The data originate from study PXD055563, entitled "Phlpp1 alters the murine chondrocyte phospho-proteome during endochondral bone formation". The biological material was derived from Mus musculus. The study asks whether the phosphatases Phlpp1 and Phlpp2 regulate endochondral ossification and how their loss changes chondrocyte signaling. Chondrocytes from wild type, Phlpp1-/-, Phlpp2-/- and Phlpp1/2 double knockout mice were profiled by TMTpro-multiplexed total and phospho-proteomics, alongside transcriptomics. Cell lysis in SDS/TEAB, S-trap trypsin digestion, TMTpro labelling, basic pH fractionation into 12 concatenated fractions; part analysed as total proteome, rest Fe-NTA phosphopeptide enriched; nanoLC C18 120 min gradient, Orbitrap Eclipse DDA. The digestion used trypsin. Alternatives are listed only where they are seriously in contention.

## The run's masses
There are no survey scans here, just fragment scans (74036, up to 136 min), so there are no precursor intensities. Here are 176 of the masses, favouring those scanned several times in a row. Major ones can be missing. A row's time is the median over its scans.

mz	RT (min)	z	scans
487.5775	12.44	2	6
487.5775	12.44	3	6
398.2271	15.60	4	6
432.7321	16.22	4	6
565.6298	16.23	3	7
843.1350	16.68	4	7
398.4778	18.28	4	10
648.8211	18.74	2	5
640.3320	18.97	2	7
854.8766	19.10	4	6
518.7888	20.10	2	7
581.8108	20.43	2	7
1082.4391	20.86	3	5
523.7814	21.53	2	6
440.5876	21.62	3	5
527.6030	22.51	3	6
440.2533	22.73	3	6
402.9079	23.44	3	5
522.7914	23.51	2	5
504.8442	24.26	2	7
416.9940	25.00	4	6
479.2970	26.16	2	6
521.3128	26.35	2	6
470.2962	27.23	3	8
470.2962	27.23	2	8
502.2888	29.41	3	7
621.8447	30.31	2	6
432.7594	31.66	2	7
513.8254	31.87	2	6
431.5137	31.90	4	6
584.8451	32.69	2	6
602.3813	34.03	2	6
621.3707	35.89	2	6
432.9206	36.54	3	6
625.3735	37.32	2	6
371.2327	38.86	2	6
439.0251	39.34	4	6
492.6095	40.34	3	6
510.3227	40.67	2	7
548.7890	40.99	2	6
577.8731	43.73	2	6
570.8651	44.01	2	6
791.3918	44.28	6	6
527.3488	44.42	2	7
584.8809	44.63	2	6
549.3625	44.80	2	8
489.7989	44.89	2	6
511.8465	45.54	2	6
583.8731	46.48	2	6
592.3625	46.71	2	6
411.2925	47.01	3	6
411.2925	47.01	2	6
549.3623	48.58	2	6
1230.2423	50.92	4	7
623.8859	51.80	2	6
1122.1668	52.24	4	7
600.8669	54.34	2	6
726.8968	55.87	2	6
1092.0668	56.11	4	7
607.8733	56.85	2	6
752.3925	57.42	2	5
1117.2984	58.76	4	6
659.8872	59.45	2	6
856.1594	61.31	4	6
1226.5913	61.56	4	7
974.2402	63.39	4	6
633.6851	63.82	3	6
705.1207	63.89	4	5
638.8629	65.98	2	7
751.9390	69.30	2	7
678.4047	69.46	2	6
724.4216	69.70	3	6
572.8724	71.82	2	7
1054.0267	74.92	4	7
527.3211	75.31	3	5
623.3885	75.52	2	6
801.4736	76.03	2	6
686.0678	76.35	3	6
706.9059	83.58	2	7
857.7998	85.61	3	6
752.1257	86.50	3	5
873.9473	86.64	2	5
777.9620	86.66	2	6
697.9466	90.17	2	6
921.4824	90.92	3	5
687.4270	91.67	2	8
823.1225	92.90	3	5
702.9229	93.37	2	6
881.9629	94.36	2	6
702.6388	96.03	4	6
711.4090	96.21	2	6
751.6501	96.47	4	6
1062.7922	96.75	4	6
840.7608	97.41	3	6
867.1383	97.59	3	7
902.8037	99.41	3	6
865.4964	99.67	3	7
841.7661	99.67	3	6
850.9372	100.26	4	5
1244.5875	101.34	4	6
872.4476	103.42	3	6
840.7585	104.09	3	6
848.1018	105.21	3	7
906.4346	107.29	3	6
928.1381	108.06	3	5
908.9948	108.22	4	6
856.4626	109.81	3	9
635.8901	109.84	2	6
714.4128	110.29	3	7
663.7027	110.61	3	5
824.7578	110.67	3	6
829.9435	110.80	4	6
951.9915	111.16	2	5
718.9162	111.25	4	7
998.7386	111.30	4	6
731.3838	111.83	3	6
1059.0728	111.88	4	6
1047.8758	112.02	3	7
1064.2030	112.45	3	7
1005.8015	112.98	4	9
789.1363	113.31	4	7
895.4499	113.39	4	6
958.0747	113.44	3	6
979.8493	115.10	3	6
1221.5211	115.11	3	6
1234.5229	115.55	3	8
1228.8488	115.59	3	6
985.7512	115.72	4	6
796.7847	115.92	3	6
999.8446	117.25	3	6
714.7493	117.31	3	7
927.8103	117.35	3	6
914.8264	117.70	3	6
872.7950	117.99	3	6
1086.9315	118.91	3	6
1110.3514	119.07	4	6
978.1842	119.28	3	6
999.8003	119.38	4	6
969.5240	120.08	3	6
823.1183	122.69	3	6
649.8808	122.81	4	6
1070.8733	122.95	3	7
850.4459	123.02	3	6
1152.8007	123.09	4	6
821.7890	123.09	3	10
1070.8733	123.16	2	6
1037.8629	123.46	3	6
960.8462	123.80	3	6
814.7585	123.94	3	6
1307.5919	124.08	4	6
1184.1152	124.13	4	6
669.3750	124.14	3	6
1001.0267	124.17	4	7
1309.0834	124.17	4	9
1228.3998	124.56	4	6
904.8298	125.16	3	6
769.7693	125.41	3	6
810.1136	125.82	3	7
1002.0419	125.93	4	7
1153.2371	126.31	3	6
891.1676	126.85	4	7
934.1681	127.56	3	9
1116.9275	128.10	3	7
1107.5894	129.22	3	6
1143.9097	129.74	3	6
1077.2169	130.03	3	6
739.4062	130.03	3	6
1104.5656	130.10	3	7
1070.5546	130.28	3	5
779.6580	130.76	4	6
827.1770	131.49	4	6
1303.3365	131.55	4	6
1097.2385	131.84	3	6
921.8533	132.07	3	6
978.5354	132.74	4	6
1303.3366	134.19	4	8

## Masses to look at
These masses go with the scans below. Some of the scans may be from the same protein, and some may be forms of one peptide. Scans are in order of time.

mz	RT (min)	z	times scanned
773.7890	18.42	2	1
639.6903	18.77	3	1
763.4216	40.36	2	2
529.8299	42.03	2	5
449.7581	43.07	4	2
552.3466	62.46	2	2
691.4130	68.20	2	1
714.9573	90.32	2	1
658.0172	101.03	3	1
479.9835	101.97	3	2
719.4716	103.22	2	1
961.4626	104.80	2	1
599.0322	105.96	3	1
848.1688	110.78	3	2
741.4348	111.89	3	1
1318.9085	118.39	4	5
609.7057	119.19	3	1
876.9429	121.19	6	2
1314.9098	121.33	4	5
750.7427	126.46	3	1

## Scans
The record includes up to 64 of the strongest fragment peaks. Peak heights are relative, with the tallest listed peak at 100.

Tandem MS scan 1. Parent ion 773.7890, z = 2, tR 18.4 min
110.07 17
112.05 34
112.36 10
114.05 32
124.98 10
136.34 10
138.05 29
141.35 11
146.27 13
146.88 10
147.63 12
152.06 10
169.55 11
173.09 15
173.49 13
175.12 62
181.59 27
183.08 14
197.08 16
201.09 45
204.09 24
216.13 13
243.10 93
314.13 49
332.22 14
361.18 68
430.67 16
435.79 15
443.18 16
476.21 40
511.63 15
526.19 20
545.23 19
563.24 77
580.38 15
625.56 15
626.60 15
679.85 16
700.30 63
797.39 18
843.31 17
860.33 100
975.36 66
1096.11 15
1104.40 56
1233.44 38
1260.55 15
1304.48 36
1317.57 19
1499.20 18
Ions assigned:
y(1) +R	175.12
y(3) +AD	361.18
y(4) +D	476.21
y(5) +S	563.24
y(6) +H	700.30
y(7) +C[+57.0215]	860.33
y(7)^2	430.67
y(8) +D	975.36
y(9) +E	1104.40
y(10) +E	1233.44
y(11) +A	1304.48
b(1) +[+42.0106]-A	114.05
b(2) +E	243.10
b(3) +A	314.13
b(4) +E	443.18
y(5)-18	545.23
y(7)-17	843.31
internal EA-28	173.09
internal EA-18	183.08
internal EA	201.09
Imm-H	110.07
Putative IDs:
- [+42.0106]-AEAEEDC[+57.0215]HSDADR: 99%

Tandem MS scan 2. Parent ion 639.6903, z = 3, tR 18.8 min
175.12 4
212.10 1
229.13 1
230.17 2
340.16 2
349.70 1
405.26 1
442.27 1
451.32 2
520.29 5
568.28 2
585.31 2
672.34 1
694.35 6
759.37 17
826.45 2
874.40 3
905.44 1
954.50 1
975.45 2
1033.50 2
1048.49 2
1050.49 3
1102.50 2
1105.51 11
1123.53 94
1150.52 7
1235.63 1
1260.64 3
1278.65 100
Ions assigned:
y(1) +K[+304.2071]	451.32
b(1) +[+304.2071]-H	442.27
b(3)^2 +QQ	349.70
b(4) +Q	826.45
b(5) +Q	954.50
Putative IDs:
- [+304.2071]-HQQQQQQQQK[+304.2071]: 80%

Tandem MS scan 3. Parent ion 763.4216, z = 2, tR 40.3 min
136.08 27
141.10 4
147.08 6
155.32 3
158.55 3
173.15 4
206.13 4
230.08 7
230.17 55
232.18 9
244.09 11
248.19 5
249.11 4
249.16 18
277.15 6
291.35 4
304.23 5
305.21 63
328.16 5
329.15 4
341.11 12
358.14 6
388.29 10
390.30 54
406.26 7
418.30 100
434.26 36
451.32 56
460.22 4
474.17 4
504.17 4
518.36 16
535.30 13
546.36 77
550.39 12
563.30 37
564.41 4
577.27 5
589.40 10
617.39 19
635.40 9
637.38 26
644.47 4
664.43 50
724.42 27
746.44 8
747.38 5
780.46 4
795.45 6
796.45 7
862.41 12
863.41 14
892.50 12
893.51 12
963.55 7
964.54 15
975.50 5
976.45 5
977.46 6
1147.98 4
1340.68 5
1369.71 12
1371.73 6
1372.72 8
Ions assigned:
y(1) +K[+304.2071]	451.32
y(2) +V	550.39
y(3) +N	664.43
y(6) +PSN[+0.9840]	963.55
b(1) +[+304.2071]-E	434.26
b(2) +E	563.30
b(4) +PS	747.38
b(5) +N[+0.9840]	862.41
b(6) +N	976.45
a(1)	406.26
a(2)	535.30
whole tag	305.21
b(6) iso1	977.46
Putative IDs:
- [+304.2071]-EEPSN[+0.9840]NVK[+304.2071]: 99%

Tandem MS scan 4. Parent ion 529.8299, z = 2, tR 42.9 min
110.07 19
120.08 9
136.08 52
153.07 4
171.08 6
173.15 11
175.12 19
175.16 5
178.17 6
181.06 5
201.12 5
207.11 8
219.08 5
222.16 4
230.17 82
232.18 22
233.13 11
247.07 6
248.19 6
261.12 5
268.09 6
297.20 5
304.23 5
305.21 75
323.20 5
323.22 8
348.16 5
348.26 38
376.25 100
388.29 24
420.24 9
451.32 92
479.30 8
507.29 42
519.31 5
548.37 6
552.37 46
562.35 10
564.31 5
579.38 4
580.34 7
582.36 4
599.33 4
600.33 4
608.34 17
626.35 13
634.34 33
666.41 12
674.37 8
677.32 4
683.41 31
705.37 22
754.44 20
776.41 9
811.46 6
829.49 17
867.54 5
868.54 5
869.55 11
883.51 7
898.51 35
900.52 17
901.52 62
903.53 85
Ions assigned: no assignments
Putative IDs: none found

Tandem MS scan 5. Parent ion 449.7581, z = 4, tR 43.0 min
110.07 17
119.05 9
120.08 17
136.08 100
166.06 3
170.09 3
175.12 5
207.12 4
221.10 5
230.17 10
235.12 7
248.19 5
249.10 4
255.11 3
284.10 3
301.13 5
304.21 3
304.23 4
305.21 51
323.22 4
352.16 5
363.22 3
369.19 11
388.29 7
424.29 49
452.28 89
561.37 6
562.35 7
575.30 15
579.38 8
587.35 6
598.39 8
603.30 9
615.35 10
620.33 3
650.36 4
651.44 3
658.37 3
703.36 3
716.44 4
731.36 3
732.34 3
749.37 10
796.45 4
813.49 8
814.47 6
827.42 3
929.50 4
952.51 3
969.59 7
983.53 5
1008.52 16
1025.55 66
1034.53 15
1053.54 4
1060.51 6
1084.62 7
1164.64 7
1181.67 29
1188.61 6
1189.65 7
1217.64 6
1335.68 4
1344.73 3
Ions assigned:
y(2) +QK[+304.2071]	579.38
y(3) +H	716.44
y(4) +P	813.49
y(5) +R	969.59
y(6) +D	1084.62
y(7) +P	1181.67
y(8) +Y	1344.73
b(1) +[+304.2071]-F	452.28
b(2) +Y	615.35
b(4) +PD	827.42
b(5) +R	983.53
b(7) +PH	1217.64
y(2)-18	561.37
y(2)-17	562.35
y(7)-17	1164.64
a(1)	424.29
a(2)	587.35
a(7)	1189.65
internal PH-28	207.12
internal PH	235.12
internal PDR	369.19
internal PDRPH	603.30
internal PDRPHQ	731.36
Imm-H	110.07
Imm-F	120.08
Imm-Y	136.08
whole tag	305.21
Putative IDs:
- [+304.2071]-FYPDRPHQK[+304.2071]: 99%

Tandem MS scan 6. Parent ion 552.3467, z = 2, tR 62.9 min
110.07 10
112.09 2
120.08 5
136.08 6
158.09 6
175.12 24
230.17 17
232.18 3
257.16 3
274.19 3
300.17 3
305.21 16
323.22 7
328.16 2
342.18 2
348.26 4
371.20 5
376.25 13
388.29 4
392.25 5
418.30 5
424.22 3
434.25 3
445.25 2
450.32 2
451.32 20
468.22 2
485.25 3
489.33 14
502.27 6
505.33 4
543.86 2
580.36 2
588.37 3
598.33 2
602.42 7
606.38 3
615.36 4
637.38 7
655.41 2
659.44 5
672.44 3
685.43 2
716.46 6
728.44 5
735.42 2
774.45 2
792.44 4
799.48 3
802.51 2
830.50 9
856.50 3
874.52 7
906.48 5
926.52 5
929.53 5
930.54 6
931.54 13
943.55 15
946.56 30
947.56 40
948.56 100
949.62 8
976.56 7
Ions assigned:
y(1) +R	175.12
y(2) +V	274.19
y(4) +GN	445.25
y(5) +G	502.27
y(6) +L	615.36
y(7) +L	728.44
b(1) +[+304.2071]-A	376.25
b(2) +L	489.33
b(3) +L	602.42
b(4) +G	659.44
b(5) +G	716.46
b(6) +N	830.50
y(1)-17	158.09
y(2)-17	257.16
y(3)-17	371.20
y(5)-17	485.25
y(6)-17	598.33
a(1)	348.26
a(6)	802.51
internal GGNV	328.16
internal LGGN	342.18
Imm-R-17	112.09
whole tag	305.21
Putative IDs:
- [+304.2071]-ALLGGNVR: 99%

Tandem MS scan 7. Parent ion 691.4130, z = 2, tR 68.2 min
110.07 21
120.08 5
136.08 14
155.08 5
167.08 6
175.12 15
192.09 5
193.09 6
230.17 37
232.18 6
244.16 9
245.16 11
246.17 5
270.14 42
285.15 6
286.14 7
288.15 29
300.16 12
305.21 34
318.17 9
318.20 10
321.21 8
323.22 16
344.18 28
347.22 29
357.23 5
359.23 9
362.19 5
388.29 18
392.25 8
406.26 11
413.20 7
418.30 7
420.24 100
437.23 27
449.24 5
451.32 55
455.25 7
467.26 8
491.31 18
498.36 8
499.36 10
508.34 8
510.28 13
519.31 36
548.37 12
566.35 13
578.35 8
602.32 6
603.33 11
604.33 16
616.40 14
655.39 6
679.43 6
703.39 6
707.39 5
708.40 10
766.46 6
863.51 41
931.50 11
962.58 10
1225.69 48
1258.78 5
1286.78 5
Ions assigned:
y(1) +K[+304.2071]	451.32
y(2) +D	566.35
y(3) +L	679.43
y(4) +S	766.46
y(5) +P	863.51
y(6) +V	962.58
b(1) +[+304.2071]-D	420.24
b(2) +V	519.31
b(4) +PS	703.39
b(6) +LD	931.50
a(1)	392.25
a(2)	491.31
internal PSLD	413.20
whole tag	305.21
Putative IDs:
- [+304.2071]-DVPSLDK[+304.2071]: 99%

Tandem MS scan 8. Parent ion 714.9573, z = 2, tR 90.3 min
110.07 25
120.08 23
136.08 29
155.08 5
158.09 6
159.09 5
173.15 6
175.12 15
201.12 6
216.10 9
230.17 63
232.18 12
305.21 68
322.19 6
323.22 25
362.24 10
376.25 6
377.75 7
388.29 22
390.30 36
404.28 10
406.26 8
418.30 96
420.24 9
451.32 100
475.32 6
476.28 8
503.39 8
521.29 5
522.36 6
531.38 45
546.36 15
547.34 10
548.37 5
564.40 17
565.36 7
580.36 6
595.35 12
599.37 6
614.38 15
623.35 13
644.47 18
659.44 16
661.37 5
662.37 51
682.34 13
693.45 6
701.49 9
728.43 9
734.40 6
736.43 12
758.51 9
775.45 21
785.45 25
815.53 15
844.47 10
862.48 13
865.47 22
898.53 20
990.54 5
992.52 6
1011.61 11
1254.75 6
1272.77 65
Ions assigned:
y(1) +K[+304.2071]	451.32
y(2) +Y	614.38
y(3) +N	728.43
y(4) +G	785.45
y(5) +L	898.53
y(6) +I	1011.61
b(1) +[+304.2071]-L	418.30
b(2) +I	531.38
b(3) +L	644.47
b(4) +G	701.49
b(5) +N	815.53
a(1)	390.30
a(2)	503.39
Imm-Y	136.08
whole tag	305.21
Putative IDs:
- [+304.2071]-LILGNYK[+304.2071]: 99%
Probably co-isolated: [+304.2071]-GNFLEIK[+304.2071] [z=2] - b(2) 476.28, y(2) 564.40, b(3) 623.35, y(3) 693.45, b(4) 736.43, b(5) 865.47

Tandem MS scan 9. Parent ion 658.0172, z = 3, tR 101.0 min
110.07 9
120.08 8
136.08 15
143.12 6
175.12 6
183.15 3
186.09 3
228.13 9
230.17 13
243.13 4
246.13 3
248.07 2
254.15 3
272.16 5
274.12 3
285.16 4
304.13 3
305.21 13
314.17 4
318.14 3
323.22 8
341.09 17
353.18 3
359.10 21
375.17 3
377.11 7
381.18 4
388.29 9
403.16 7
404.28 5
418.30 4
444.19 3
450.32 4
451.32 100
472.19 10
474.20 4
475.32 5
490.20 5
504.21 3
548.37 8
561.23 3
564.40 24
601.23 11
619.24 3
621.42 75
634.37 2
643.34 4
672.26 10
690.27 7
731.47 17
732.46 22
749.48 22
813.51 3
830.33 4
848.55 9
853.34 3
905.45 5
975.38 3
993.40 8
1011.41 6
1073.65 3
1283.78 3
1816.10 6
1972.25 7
Ions assigned:
y(1) +K[+304.2071]	451.32
y(2) +L	564.40
y(3) +G	621.42
y(4) +Q	749.48
y(5) +V	848.55
b(3) +ESC[+57.0215]	377.11
b(4) +L	490.20
b(5) +E	619.24
b(6) +A	690.27
b(7) +Y	853.34
b(9) +TG	1011.41
y(4)-18	731.47
y(4)-17	732.46
b(3)-18	359.10
b(4)-18	472.19
b(5)-18	601.23
b(6)-18	672.26
b(9)-18	993.40
internal QG	186.09
internal VQ	228.13
internal LE	243.13
internal C[+57.0215]L-28	246.13
internal SC[+57.0215]	248.07
internal TGI-18	254.15
internal TGI	272.16
internal C[+57.0215]L	274.12
internal VQG	285.16
internal LEA	314.17
internal C[+57.0215]LE	403.16
internal C[+57.0215]LEA	474.20
Imm-Y	136.08
whole tag	305.21
Putative IDs:
- ESC[+57.0215]LEAYTGIVQGLK[+304.2071]: 99%

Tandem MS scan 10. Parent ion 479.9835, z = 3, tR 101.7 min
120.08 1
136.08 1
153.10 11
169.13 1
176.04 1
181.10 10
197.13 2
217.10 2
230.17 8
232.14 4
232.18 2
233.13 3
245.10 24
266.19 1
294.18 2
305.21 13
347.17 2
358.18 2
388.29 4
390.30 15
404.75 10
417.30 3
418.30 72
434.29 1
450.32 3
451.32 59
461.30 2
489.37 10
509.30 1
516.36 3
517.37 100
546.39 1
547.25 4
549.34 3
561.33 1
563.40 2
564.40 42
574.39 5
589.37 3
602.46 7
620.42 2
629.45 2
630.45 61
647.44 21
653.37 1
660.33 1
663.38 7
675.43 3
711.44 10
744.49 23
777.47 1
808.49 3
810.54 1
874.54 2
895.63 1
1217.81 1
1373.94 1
Ions assigned:
y(1) +K[+304.2071]	451.32
y(2) +I	564.40
y(3) +M[+15.9949]	711.44
y(4) +P	808.49
y(4)^2	404.75
b(1) +[+304.2071]-L	418.30
b(2) +V	517.37
b(3) +L	630.45
b(5) +PM[+15.9949]	874.54
y(1)-17	434.29
y(2)-18	546.39
y(3)-64	647.44
y(4)-64	744.49
b(5)-64	810.54
a(1)	390.30
a(2)	489.37
a(3)	602.46
internal PM[+15.9949]-28	217.10
internal PM[+15.9949]	245.10
internal LPM[+15.9949]	358.18
whole tag	305.21
Putative IDs:
- [+304.2071]-LVLPM[+15.9949]IK[+304.2071]: 99%

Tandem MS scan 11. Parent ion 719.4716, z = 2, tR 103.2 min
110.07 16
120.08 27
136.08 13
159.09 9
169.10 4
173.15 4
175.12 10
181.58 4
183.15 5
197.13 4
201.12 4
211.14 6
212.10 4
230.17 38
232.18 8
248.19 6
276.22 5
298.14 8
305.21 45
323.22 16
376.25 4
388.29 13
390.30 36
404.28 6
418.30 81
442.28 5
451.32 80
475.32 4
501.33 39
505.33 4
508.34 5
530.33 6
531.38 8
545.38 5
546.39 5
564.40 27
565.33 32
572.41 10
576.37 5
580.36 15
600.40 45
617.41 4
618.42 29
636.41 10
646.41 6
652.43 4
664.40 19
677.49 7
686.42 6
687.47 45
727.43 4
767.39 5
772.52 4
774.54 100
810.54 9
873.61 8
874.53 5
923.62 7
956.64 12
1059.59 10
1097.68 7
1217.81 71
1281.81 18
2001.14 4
Ions assigned:
y(1) +K[+304.2071]	451.32
y(2) +L	564.40
y(3) +L	677.49
y(4) +P	774.54
y(5) +V	873.61
b(1) +[+304.2071]-L	418.30
b(2) +M[+15.9949]	565.33
b(3) +V	664.40
b(5) +PL	874.53
y(2)-18	546.39
y(6)-64	956.64
b(2)-64	501.33
b(3)-64	600.40
b(5)-64	810.54
b(6)-64	923.62
a(1)	390.30
a(3)	636.41
prec-64^2	687.47
whole tag	305.21
Putative IDs:
- [+304.2071]-LM[+15.9949]VPLLK[+304.2071]: 99%

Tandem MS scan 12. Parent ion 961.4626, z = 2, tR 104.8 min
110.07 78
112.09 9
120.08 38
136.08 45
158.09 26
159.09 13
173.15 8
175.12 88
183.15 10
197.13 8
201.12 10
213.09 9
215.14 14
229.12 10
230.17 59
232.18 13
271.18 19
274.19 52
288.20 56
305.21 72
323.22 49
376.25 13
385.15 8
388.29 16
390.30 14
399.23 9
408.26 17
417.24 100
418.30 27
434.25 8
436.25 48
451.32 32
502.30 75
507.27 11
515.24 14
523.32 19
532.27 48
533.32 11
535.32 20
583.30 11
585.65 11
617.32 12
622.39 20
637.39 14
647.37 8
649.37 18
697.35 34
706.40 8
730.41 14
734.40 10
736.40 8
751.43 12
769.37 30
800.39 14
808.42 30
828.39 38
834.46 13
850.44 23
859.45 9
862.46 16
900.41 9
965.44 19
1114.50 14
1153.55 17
Ions assigned:
y(1) +R	175.12
y(2) +L	288.20
y(3) +E	417.24
y(4) +N[+0.9840]	532.27
y(6) +YL	808.42
y(9) +MVD	1153.55
b(2) +[+304.2071]-SD	507.27
b(4) +FD	769.37
b(5) +M	900.41
b(7) +VD	1114.50
y(1)-17	158.09
y(2)-17	271.18
y(3)-18	399.23
y(4)-17	515.24
Imm-R-17	112.09
Imm-F	120.08
Imm-Y	136.08
whole tag	305.21
Putative IDs:
- [+304.2071]-SDFDMVDYLN[+0.9840]ELR: 99%

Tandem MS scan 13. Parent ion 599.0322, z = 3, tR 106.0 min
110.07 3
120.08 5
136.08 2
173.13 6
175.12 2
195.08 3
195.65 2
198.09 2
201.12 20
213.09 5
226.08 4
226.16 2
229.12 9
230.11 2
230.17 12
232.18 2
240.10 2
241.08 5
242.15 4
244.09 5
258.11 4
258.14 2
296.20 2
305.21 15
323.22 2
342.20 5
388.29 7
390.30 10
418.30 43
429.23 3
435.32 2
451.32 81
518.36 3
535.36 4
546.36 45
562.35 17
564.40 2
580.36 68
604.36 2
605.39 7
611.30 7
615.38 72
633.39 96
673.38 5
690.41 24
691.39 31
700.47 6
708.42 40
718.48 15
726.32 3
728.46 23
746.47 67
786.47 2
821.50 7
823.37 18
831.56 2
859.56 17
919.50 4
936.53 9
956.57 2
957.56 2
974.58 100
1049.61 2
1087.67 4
Ions assigned:
y(1) +K[+304.2071]	451.32
y(1)^2	226.16
y(2) +E	580.36
y(3) +Q	708.42
y(4) +I	821.50
y(5) +D	936.53
y(6) +L	1049.61
b(1) +[+304.2071]-I	418.30
b(2) +Q	546.36
b(3) +S	633.39
b(4) +L	746.47
b(5) +L	859.56
b(6) +D	974.58
b(7) +I	1087.67
y(2)-18	562.35
y(3)-18	690.41
y(3)-17	691.39
y(5)-17	919.50
b(3)-18	615.38
b(4)-18	728.46
b(6)-18	956.57
b(6)-17	957.56
a(1)	390.30
a(2)	518.36
a(3)	605.39
a(4)	718.48
a(5)	831.56
internal SL-28	173.13
internal SL	201.12
internal LD	229.12
internal QE-28	230.11
internal QE-18	240.10
internal IQ	242.15
internal QE	258.11
internal LLD	342.20
internal SLLD	429.23
whole tag	305.21
Putative IDs:
- [+304.2071]-IQSLLDIQEK[+304.2071]: 99%

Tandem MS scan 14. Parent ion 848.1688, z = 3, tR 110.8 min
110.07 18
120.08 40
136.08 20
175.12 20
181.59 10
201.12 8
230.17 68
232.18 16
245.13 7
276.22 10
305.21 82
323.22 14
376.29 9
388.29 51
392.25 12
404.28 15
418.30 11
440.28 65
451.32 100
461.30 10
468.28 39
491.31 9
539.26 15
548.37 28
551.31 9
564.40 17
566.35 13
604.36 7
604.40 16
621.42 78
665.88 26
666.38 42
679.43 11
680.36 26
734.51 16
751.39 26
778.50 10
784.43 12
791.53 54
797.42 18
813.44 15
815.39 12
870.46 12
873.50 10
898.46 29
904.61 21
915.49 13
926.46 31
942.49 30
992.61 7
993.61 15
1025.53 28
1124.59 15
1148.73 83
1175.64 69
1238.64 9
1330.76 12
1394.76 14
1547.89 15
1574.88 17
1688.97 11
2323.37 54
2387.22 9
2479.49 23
Ions assigned:
y(1) +K[+304.2071]	451.32
y(2) +L	564.40
y(3) +G	621.42
y(4) +I	734.51
y(5) +G	791.53
y(6) +L	904.61
y(8) +PF	1148.73
b(1) +[+304.2071]-Y	468.28
b(4) +M[+15.9949]EA	815.39
b(6) +FK[+304.2071]	1394.76
y(3)-17	604.40
b(2)-64	551.31
b(3)-64	680.36
b(4)-64	751.39
b(5)-64	898.46
b(6)-64	1330.76
b(8)-64	1574.88
a(1)	440.28
Imm-F	120.08
Imm-Y	136.08
whole tag	305.21
Putative IDs:
- [+304.2071]-YM[+15.9949]EAFK[+304.2071]PFLGIGLK[+304.2071]: 99%

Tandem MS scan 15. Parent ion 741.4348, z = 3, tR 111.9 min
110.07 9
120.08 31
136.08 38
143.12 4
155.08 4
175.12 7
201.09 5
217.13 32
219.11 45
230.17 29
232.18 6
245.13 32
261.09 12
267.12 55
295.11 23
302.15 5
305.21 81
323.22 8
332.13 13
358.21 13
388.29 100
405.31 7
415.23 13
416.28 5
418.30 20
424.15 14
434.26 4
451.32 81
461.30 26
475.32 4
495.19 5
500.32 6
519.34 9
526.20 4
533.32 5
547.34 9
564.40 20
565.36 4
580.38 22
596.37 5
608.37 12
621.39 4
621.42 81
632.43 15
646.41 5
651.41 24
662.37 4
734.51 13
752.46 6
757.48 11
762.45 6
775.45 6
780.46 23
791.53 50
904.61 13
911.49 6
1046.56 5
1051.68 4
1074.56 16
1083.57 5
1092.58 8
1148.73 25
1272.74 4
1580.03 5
Compared with scan 14, this peptide measures about 320.20 Da lighter. Recurring here: scan 14's y(1), y(2), y(3), y(4), y(5), y(6) and y(8). Moved by the same mass: that scan's b(4) to 495.19, b(6) to 1074.56.
Ions assigned:
y(1) +K[+304.2071]	451.32
y(2) +L	564.40
y(3) +G	621.42
y(4) +I	734.51
y(5) +G	791.53
y(6) +L	904.61
y(7) +F	1051.68
y(8) +P	1148.73
b(2) +YM	295.11
b(3) +E	424.15
b(4) +A	495.19
b(6) +FK[+304.2071]	1074.56
a(2)	267.12
a(6)	1046.56
internal EA	201.09
internal PF-28	217.13
internal AF	219.11
internal PF	245.13
internal ME	261.09
internal MEA	332.13
internal PFL	358.21
internal PFLG	415.23
internal FK[+304.2071]	580.38
internal AFK[+304.2071]	651.41
internal EAFK[+304.2071]	780.46
Imm-F	120.08
Imm-Y	136.08
whole tag	305.21
Putative IDs:
- YMEAFK[+304.2071]PFLGIGLK[+304.2071]: 99%

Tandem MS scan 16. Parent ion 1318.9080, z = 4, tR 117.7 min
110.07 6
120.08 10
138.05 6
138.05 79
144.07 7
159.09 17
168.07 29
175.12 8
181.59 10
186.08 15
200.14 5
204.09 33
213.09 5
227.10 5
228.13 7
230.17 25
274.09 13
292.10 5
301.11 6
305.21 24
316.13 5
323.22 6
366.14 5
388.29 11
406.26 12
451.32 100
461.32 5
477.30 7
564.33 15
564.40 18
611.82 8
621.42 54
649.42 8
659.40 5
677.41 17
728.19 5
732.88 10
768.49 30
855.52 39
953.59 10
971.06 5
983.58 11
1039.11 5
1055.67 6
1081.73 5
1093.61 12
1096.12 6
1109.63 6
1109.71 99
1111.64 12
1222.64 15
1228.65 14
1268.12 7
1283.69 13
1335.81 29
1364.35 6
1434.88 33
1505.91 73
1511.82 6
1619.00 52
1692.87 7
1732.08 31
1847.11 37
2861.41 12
Ions assigned:
y(1) +K[+304.2071]	451.32
y(2) +I	564.40
y(3) +G	621.42
y(4) +F	768.49
y(5) +S	855.52
y(6) +Q	983.58
y(7) +Q	1111.64
y(9) +GD	1283.69
b(1) +[+304.2071]-T	406.26
b(2) +A	477.30
b(3) +S	564.33
b(4) +I	677.41
b(5) +K[+304.2071]	1109.71
b(7) +PE	1335.81
b(8) +V	1434.88
b(9) +A	1505.91
b(10) +L	1619.00
b(11) +L	1732.08
b(12) +D	1847.11
b(15)^2 +TQD	1096.12
b(4)-18	659.40
a(4)	649.42
a(5)	1081.73
internal NL-28	200.14
internal PE	227.10
internal NL	228.13
internal GDQ	301.11
internal WE	316.13
Imm-F	120.08
Imm-W	159.09
whole tag	305.21
Putative IDs:
- [+304.2071]-TASIK[+304.2071]PEVALLDTQDMENM[+15.9949]SDDDGWEFVNLGDQQSFGIK[+304.2071]: 50%
- [+304.2071]-TASIK[+304.2071]PEVALLDTQDM[+15.9949]ENMSDDDGWEFVNLGDQQSFGIK[+304.2071]: 45%
Same sequence; the site is what is uncertain.

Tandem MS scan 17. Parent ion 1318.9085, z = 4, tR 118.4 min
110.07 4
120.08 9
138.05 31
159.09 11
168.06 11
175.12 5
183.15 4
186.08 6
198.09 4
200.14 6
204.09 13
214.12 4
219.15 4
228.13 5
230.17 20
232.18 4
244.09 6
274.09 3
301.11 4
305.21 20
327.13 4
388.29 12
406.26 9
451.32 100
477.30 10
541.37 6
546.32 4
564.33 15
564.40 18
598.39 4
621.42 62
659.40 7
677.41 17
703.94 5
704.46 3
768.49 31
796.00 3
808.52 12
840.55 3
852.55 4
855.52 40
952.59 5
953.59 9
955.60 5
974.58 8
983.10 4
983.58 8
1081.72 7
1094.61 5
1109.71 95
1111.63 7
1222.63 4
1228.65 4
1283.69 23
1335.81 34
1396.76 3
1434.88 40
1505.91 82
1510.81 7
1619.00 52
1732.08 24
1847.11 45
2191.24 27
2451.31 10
Ions assigned:
y(1) +K[+304.2071]	451.32
y(2) +I	564.40
y(3) +G	621.42
y(4) +F	768.49
y(5) +S	855.52
y(6) +Q	983.58
y(7) +Q	1111.63
y(9) +GD	1283.69
y(10) +L	1396.76
y(11) +N	1510.81
b(1) +[+304.2071]-T	406.26
b(2) +A	477.30
b(3) +S	564.33
b(4) +I	677.41
b(5) +K[+304.2071]	1109.71
b(7) +PE	1335.81
b(8) +V	1434.88
b(9) +A	1505.91
b(10) +L	1619.00
b(11) +L	1732.08
b(12) +D	1847.11
b(13)^2 +T	974.58
b(15) +QD	2191.24
b(17) +ME	2451.31
y(7)-17	1094.61
b(3)-18	546.32
b(4)-18	659.40
a(5)	1081.72
internal NL-28	200.14
internal VN	214.12
internal NL	228.13
internal QD	244.09
internal GDQ	301.11
Imm-F	120.08
Imm-W	159.09
whole tag	305.21
Putative IDs:
- [+304.2071]-TASIK[+304.2071]PEVALLDTQDMENM[+15.9949]SDDDGWEFVNLGDQQSFGIK[+304.2071]: 85%
- [+304.2071]-TASIK[+304.2071]PEVALLDTQDM[+15.9949]ENMSDDDGWEFVNLGDQQSFGIK[+304.2071]: 15%
Same sequence; the site is what is uncertain.

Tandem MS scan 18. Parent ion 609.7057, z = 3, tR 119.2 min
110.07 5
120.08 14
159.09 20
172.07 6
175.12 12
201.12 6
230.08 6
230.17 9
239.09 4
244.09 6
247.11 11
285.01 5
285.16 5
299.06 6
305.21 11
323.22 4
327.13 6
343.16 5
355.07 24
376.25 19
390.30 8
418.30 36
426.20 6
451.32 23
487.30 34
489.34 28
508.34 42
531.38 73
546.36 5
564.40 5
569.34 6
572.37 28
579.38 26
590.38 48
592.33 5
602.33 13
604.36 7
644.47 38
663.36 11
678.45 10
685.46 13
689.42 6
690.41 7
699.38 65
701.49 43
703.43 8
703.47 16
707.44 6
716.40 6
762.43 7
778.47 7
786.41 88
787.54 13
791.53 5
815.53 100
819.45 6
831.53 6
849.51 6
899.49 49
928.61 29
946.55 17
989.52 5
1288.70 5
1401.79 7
Ions assigned:
y(1) +R	175.12
y(4) +NVV	487.30
y(5) +D	602.33
y(6) +P	699.38
y(7) +S	786.41
y(8) +L	899.49
y(11)^2 +GNL	592.33
b(1) +[+304.2071]-L	418.30
b(2) +L	531.38
b(3) +L	644.47
b(4) +G	701.49
b(5) +N	815.53
b(6) +L	928.61
a(1)	390.30
a(5)	787.54
internal GN	172.07
internal LS	201.12
internal DN	230.08
internal LGN	285.16
internal PDN	327.13
internal PDNV	426.20
whole tag	305.21
Putative IDs:
- [+304.2071]-LLLGNLLSPDNVVR: 99%

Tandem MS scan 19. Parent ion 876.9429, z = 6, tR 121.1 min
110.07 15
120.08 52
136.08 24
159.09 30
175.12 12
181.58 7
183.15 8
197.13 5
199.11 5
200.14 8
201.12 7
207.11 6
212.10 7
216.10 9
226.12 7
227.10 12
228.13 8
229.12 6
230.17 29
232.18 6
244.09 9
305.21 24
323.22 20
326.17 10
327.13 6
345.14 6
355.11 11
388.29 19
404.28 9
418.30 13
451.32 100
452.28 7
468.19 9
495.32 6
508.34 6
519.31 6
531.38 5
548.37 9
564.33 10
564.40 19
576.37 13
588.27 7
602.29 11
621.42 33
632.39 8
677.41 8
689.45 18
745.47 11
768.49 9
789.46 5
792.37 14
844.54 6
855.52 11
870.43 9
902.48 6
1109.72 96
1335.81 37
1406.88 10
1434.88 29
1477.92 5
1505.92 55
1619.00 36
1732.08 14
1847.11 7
Relative to scan 17, the neutral mass is about 15.99 Da lighter. Shared peaks include scan 17's b(10), b(11), b(12), y(1), y(2), y(3), y(4) and y(5).
Ions assigned:
y(1) +K[+304.2071]	451.32
y(2) +I	564.40
y(3) +G	621.42
y(4) +F	768.49
y(5) +S	855.52
b(3) +[+304.2071]-TAS	564.33
b(4) +I	677.41
b(5) +K[+304.2071]	1109.72
b(7) +PE	1335.81
b(8) +V	1434.88
b(9) +A	1505.92
b(10) +L	1619.00
b(11) +L	1732.08
b(12) +D	1847.11
a(8)	1406.88
a(9)	1477.92
internal PE-28	199.11
internal NL-28	200.14
internal SI	201.12
internal QS	216.10
internal PE	227.10
internal NL	228.13
internal EV	229.12
internal QD	244.09
internal PEV	326.17
internal DTQ-18	327.13
internal DTQ	345.14
Imm-F	120.08
Imm-W	159.09
whole tag	305.21
Putative IDs:
- [+304.2071]-TASIK[+304.2071]PEVALLDTQDMENMSDDDGWEFVNLGDQQSFGIK[+304.2071]: 90%
Probably co-isolated: [+304.2071]-VDLLVFNPPYVVTPPEEVGSR [z=3] - y(1) 175.12, b(2) 519.31, b(3) 632.39, b(4) 745.47, b(5) 844.54, y(8) 870.43

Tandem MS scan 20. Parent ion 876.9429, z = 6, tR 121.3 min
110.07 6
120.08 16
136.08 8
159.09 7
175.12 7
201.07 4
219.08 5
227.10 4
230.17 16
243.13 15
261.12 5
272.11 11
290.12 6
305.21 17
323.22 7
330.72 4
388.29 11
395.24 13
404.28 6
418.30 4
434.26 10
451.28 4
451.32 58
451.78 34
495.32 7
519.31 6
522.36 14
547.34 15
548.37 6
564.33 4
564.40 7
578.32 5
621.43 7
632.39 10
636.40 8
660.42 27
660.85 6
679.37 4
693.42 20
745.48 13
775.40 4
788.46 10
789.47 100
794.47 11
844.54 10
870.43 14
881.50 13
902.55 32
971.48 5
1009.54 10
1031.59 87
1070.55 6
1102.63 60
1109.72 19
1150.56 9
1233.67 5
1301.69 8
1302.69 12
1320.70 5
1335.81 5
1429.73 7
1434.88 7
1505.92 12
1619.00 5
The same precursor as scan 19 and at about the same time. The peaks in common include scan 19's b(5), b(7), b(8), b(9), b(10), y(1), y(2) and y(3).
Ions assigned:
y(1) +K[+304.2071]	451.32
y(2) +I	564.40
y(3) +G	621.43
b(3) +[+304.2071]-TAS	564.33
b(5) +IK[+304.2071]	1109.72
b(7) +PE	1335.81
b(8) +V	1434.88
b(9) +A	1505.92
b(10) +L	1619.00
Imm-F	120.08
Imm-W	159.09
whole tag	305.21
Putative IDs:
- [+304.2071]-TASIK[+304.2071]PEVALLDTQDMENMSDDDGWEFVNLGDQQSFGIK[+304.2071]: 60%
Probably co-isolated: [+304.2071]-ELLELEAMSMAVESTGNAK[+304.2071] [z=3] - y(2) 522.36, b(2) 547.34, y(3) 636.40, b(3) 660.42, y(4) 693.42, b(4) 789.47, y(5) 794.47, y(6) 881.50, b(5) 902.55, b(6) 1031.59, b(7) 1102.63, b(8) 1233.67, b(9) 1320.70

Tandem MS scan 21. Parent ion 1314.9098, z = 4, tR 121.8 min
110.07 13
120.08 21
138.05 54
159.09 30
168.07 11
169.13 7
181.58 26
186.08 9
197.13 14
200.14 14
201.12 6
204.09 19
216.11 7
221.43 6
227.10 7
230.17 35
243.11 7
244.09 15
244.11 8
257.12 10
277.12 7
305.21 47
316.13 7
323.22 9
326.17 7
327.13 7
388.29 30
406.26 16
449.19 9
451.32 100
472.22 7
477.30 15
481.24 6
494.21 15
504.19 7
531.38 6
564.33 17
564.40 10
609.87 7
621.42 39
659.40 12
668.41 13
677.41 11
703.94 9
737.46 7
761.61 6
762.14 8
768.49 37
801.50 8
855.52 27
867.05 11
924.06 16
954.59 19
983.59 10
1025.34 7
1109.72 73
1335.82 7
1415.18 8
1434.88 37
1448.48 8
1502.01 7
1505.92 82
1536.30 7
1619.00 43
Same neutral mass as scan 19, in a different charge state. Recurring here: that scan's b(8), b(9), b(10), y(1), y(2), y(3), y(4) and y(5).
Ions assigned:
y(1) +K[+304.2071]	451.32
y(2) +I	564.40
y(3) +G	621.42
y(4) +F	768.49
y(5) +S	855.52
y(6) +Q	983.59
b(1) +[+304.2071]-T	406.26
b(2) +A	477.30
b(3) +S	564.33
b(4) +I	677.41
b(5) +K[+304.2071]	1109.72
b(7) +PE	1335.82
b(7)^2	668.41
b(8) +V	1434.88
b(9) +A	1505.92
b(10) +L	1619.00
b(12)^2 +LD	924.06
b(4)-18	659.40
internal SI	201.12
internal GW-28	216.11
internal PE	227.10
internal QD	244.09
internal GW	244.11
internal QQ	257.12
internal EF	277.12
internal WE	316.13
internal PEV	326.17
Imm-F	120.08
Imm-W	159.09
whole tag	305.21
Putative IDs:
- [+304.2071]-TASIK[+304.2071]PEVALLDTQDMENMSDDDGWEFVNLGDQQSFGIK[+304.2071]: 90%

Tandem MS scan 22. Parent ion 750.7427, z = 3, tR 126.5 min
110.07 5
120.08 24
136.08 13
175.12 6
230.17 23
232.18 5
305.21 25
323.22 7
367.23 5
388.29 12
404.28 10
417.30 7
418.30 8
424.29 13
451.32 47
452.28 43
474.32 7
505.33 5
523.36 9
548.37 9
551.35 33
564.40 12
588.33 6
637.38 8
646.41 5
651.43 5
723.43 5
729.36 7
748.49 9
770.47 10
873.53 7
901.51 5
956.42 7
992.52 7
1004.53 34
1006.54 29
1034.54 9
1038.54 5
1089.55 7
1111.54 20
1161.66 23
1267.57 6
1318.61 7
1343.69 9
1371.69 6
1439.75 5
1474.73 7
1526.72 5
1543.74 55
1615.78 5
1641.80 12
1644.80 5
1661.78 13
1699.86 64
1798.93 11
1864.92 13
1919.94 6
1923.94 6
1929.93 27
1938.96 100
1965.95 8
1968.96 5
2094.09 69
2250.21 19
Ions assigned:
y(1) +K[+304.2071]	451.32
y(2) +L	564.40
y(3) +S	651.43
y(4) +P	748.49
y(9)	1439.75
y(11) +PY	1699.86
y(12) +V	1798.93
b(1) +[+304.2071]-F	452.28
b(2) +V	551.35
b(6)	1111.54
b(8) +LF	1371.69
a(1)	424.29
a(2)	523.36
a(8)	1343.69
prec	2250.21
Imm-F	120.08
Imm-Y	136.08
whole tag	305.21
Putative IDs:
- [+304.2071]-FVPYYDLFMPSLK[+304.2071] and a sodium ion in place of a proton (+21.982 Da), position not fixed by the fragments: 90%

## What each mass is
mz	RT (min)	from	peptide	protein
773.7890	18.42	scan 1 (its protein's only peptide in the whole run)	[+42.0106]-AEAEEDC[+57.0215]HSDADR	Fbxo9 (rests on one peptide)
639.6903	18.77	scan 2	[+304.2071]-HQQQQQQQQK[+304.2071] (uncertain)	Usp7, if the peptide is right
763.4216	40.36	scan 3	[+304.2071]-EEPSN[+0.9840]NVK[+304.2071]	Kpnb1
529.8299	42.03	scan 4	unassigned	-
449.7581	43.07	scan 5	[+304.2071]-FYPDRPHQK[+304.2071]	Usp7
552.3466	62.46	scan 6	[+304.2071]-ALLGGNVR	Acsl4
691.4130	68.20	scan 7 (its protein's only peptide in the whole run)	[+304.2071]-DVPSLDK[+304.2071]	Gtf2h4 (rests on one peptide)
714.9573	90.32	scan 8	[+304.2071]-LILGNYK[+304.2071]	Acsl4 (or a close relative)
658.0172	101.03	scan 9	ESC[+57.0215]LEAYTGIVQGLK[+304.2071]	Kpnb1
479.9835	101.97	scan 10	[+304.2071]-LVLPM[+15.9949]IK[+304.2071]	Ipo5
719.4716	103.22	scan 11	[+304.2071]-LM[+15.9949]VPLLK[+304.2071]	Ipo5
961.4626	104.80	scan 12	[+304.2071]-SDFDMVDYLN[+0.9840]ELR	Kpnb1
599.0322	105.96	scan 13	[+304.2071]-IQSLLDIQEK[+304.2071]	Usp7
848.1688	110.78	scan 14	[+304.2071]-YM[+15.9949]EAFK[+304.2071]PFLGIGLK[+304.2071]	Kpnb1
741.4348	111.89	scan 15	YMEAFK[+304.2071]PFLGIGLK[+304.2071]	Kpnb1
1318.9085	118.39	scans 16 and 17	[+304.2071]-TASIK[+304.2071]PEVALLDTQDMENM[+15.9949]SDDDGWEFVNLGDQQSFGIK[+304.2071] (site uncertain)	Ipo5
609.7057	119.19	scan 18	[+304.2071]-LLLGNLLSPDNVVR	Ipo5
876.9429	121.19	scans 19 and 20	[+304.2071]-TASIK[+304.2071]PEVALLDTQDMENMSDDDGWEFVNLGDQQSFGIK[+304.2071]	Ipo5
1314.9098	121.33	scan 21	[+304.2071]-TASIK[+304.2071]PEVALLDTQDMENMSDDDGWEFVNLGDQQSFGIK[+304.2071]	Ipo5
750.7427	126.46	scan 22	[+304.2071]-FVPYYDLFMPSLK[+304.2071] with a sodium ion in place of a proton (+21.982 Da); the site is not settled	Ipo5

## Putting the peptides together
- Scans 3, 9, 12, 14 and 15: 4 peptides of Importin subunit beta-1 (Kpnb1, P70168). These scans cover residues 184-191, 646-659 and 750-777 of its 876 residues.
- Scans 5 and 13: 2 peptides of Ubiquitin carboxyl-terminal hydrolase 7 (Usp7, Q6A4J8). These scans cover residues 106-114 and 1025-1034 of its 1103 residues. Scan 2 may belong here too.
- Scans 6 and 8: 2 peptides of Long-chain-fatty-acid--CoA ligase 4 (Acsl4, Q9QUJ7). These scans cover residues 118-124 and 430-437 of its 711 residues. 1 of the peptides could also come from a close relative.
- Scans 10, 11, 16, 17, 18, 19, 21 and 22: 5 peptides of Importin-5 (Ipo5, Q8BKC5). These scans cover residues 13-26, 354-360, 527-539, 633-671 and 706-712 of its 1097 residues. Scan 20 may belong here too.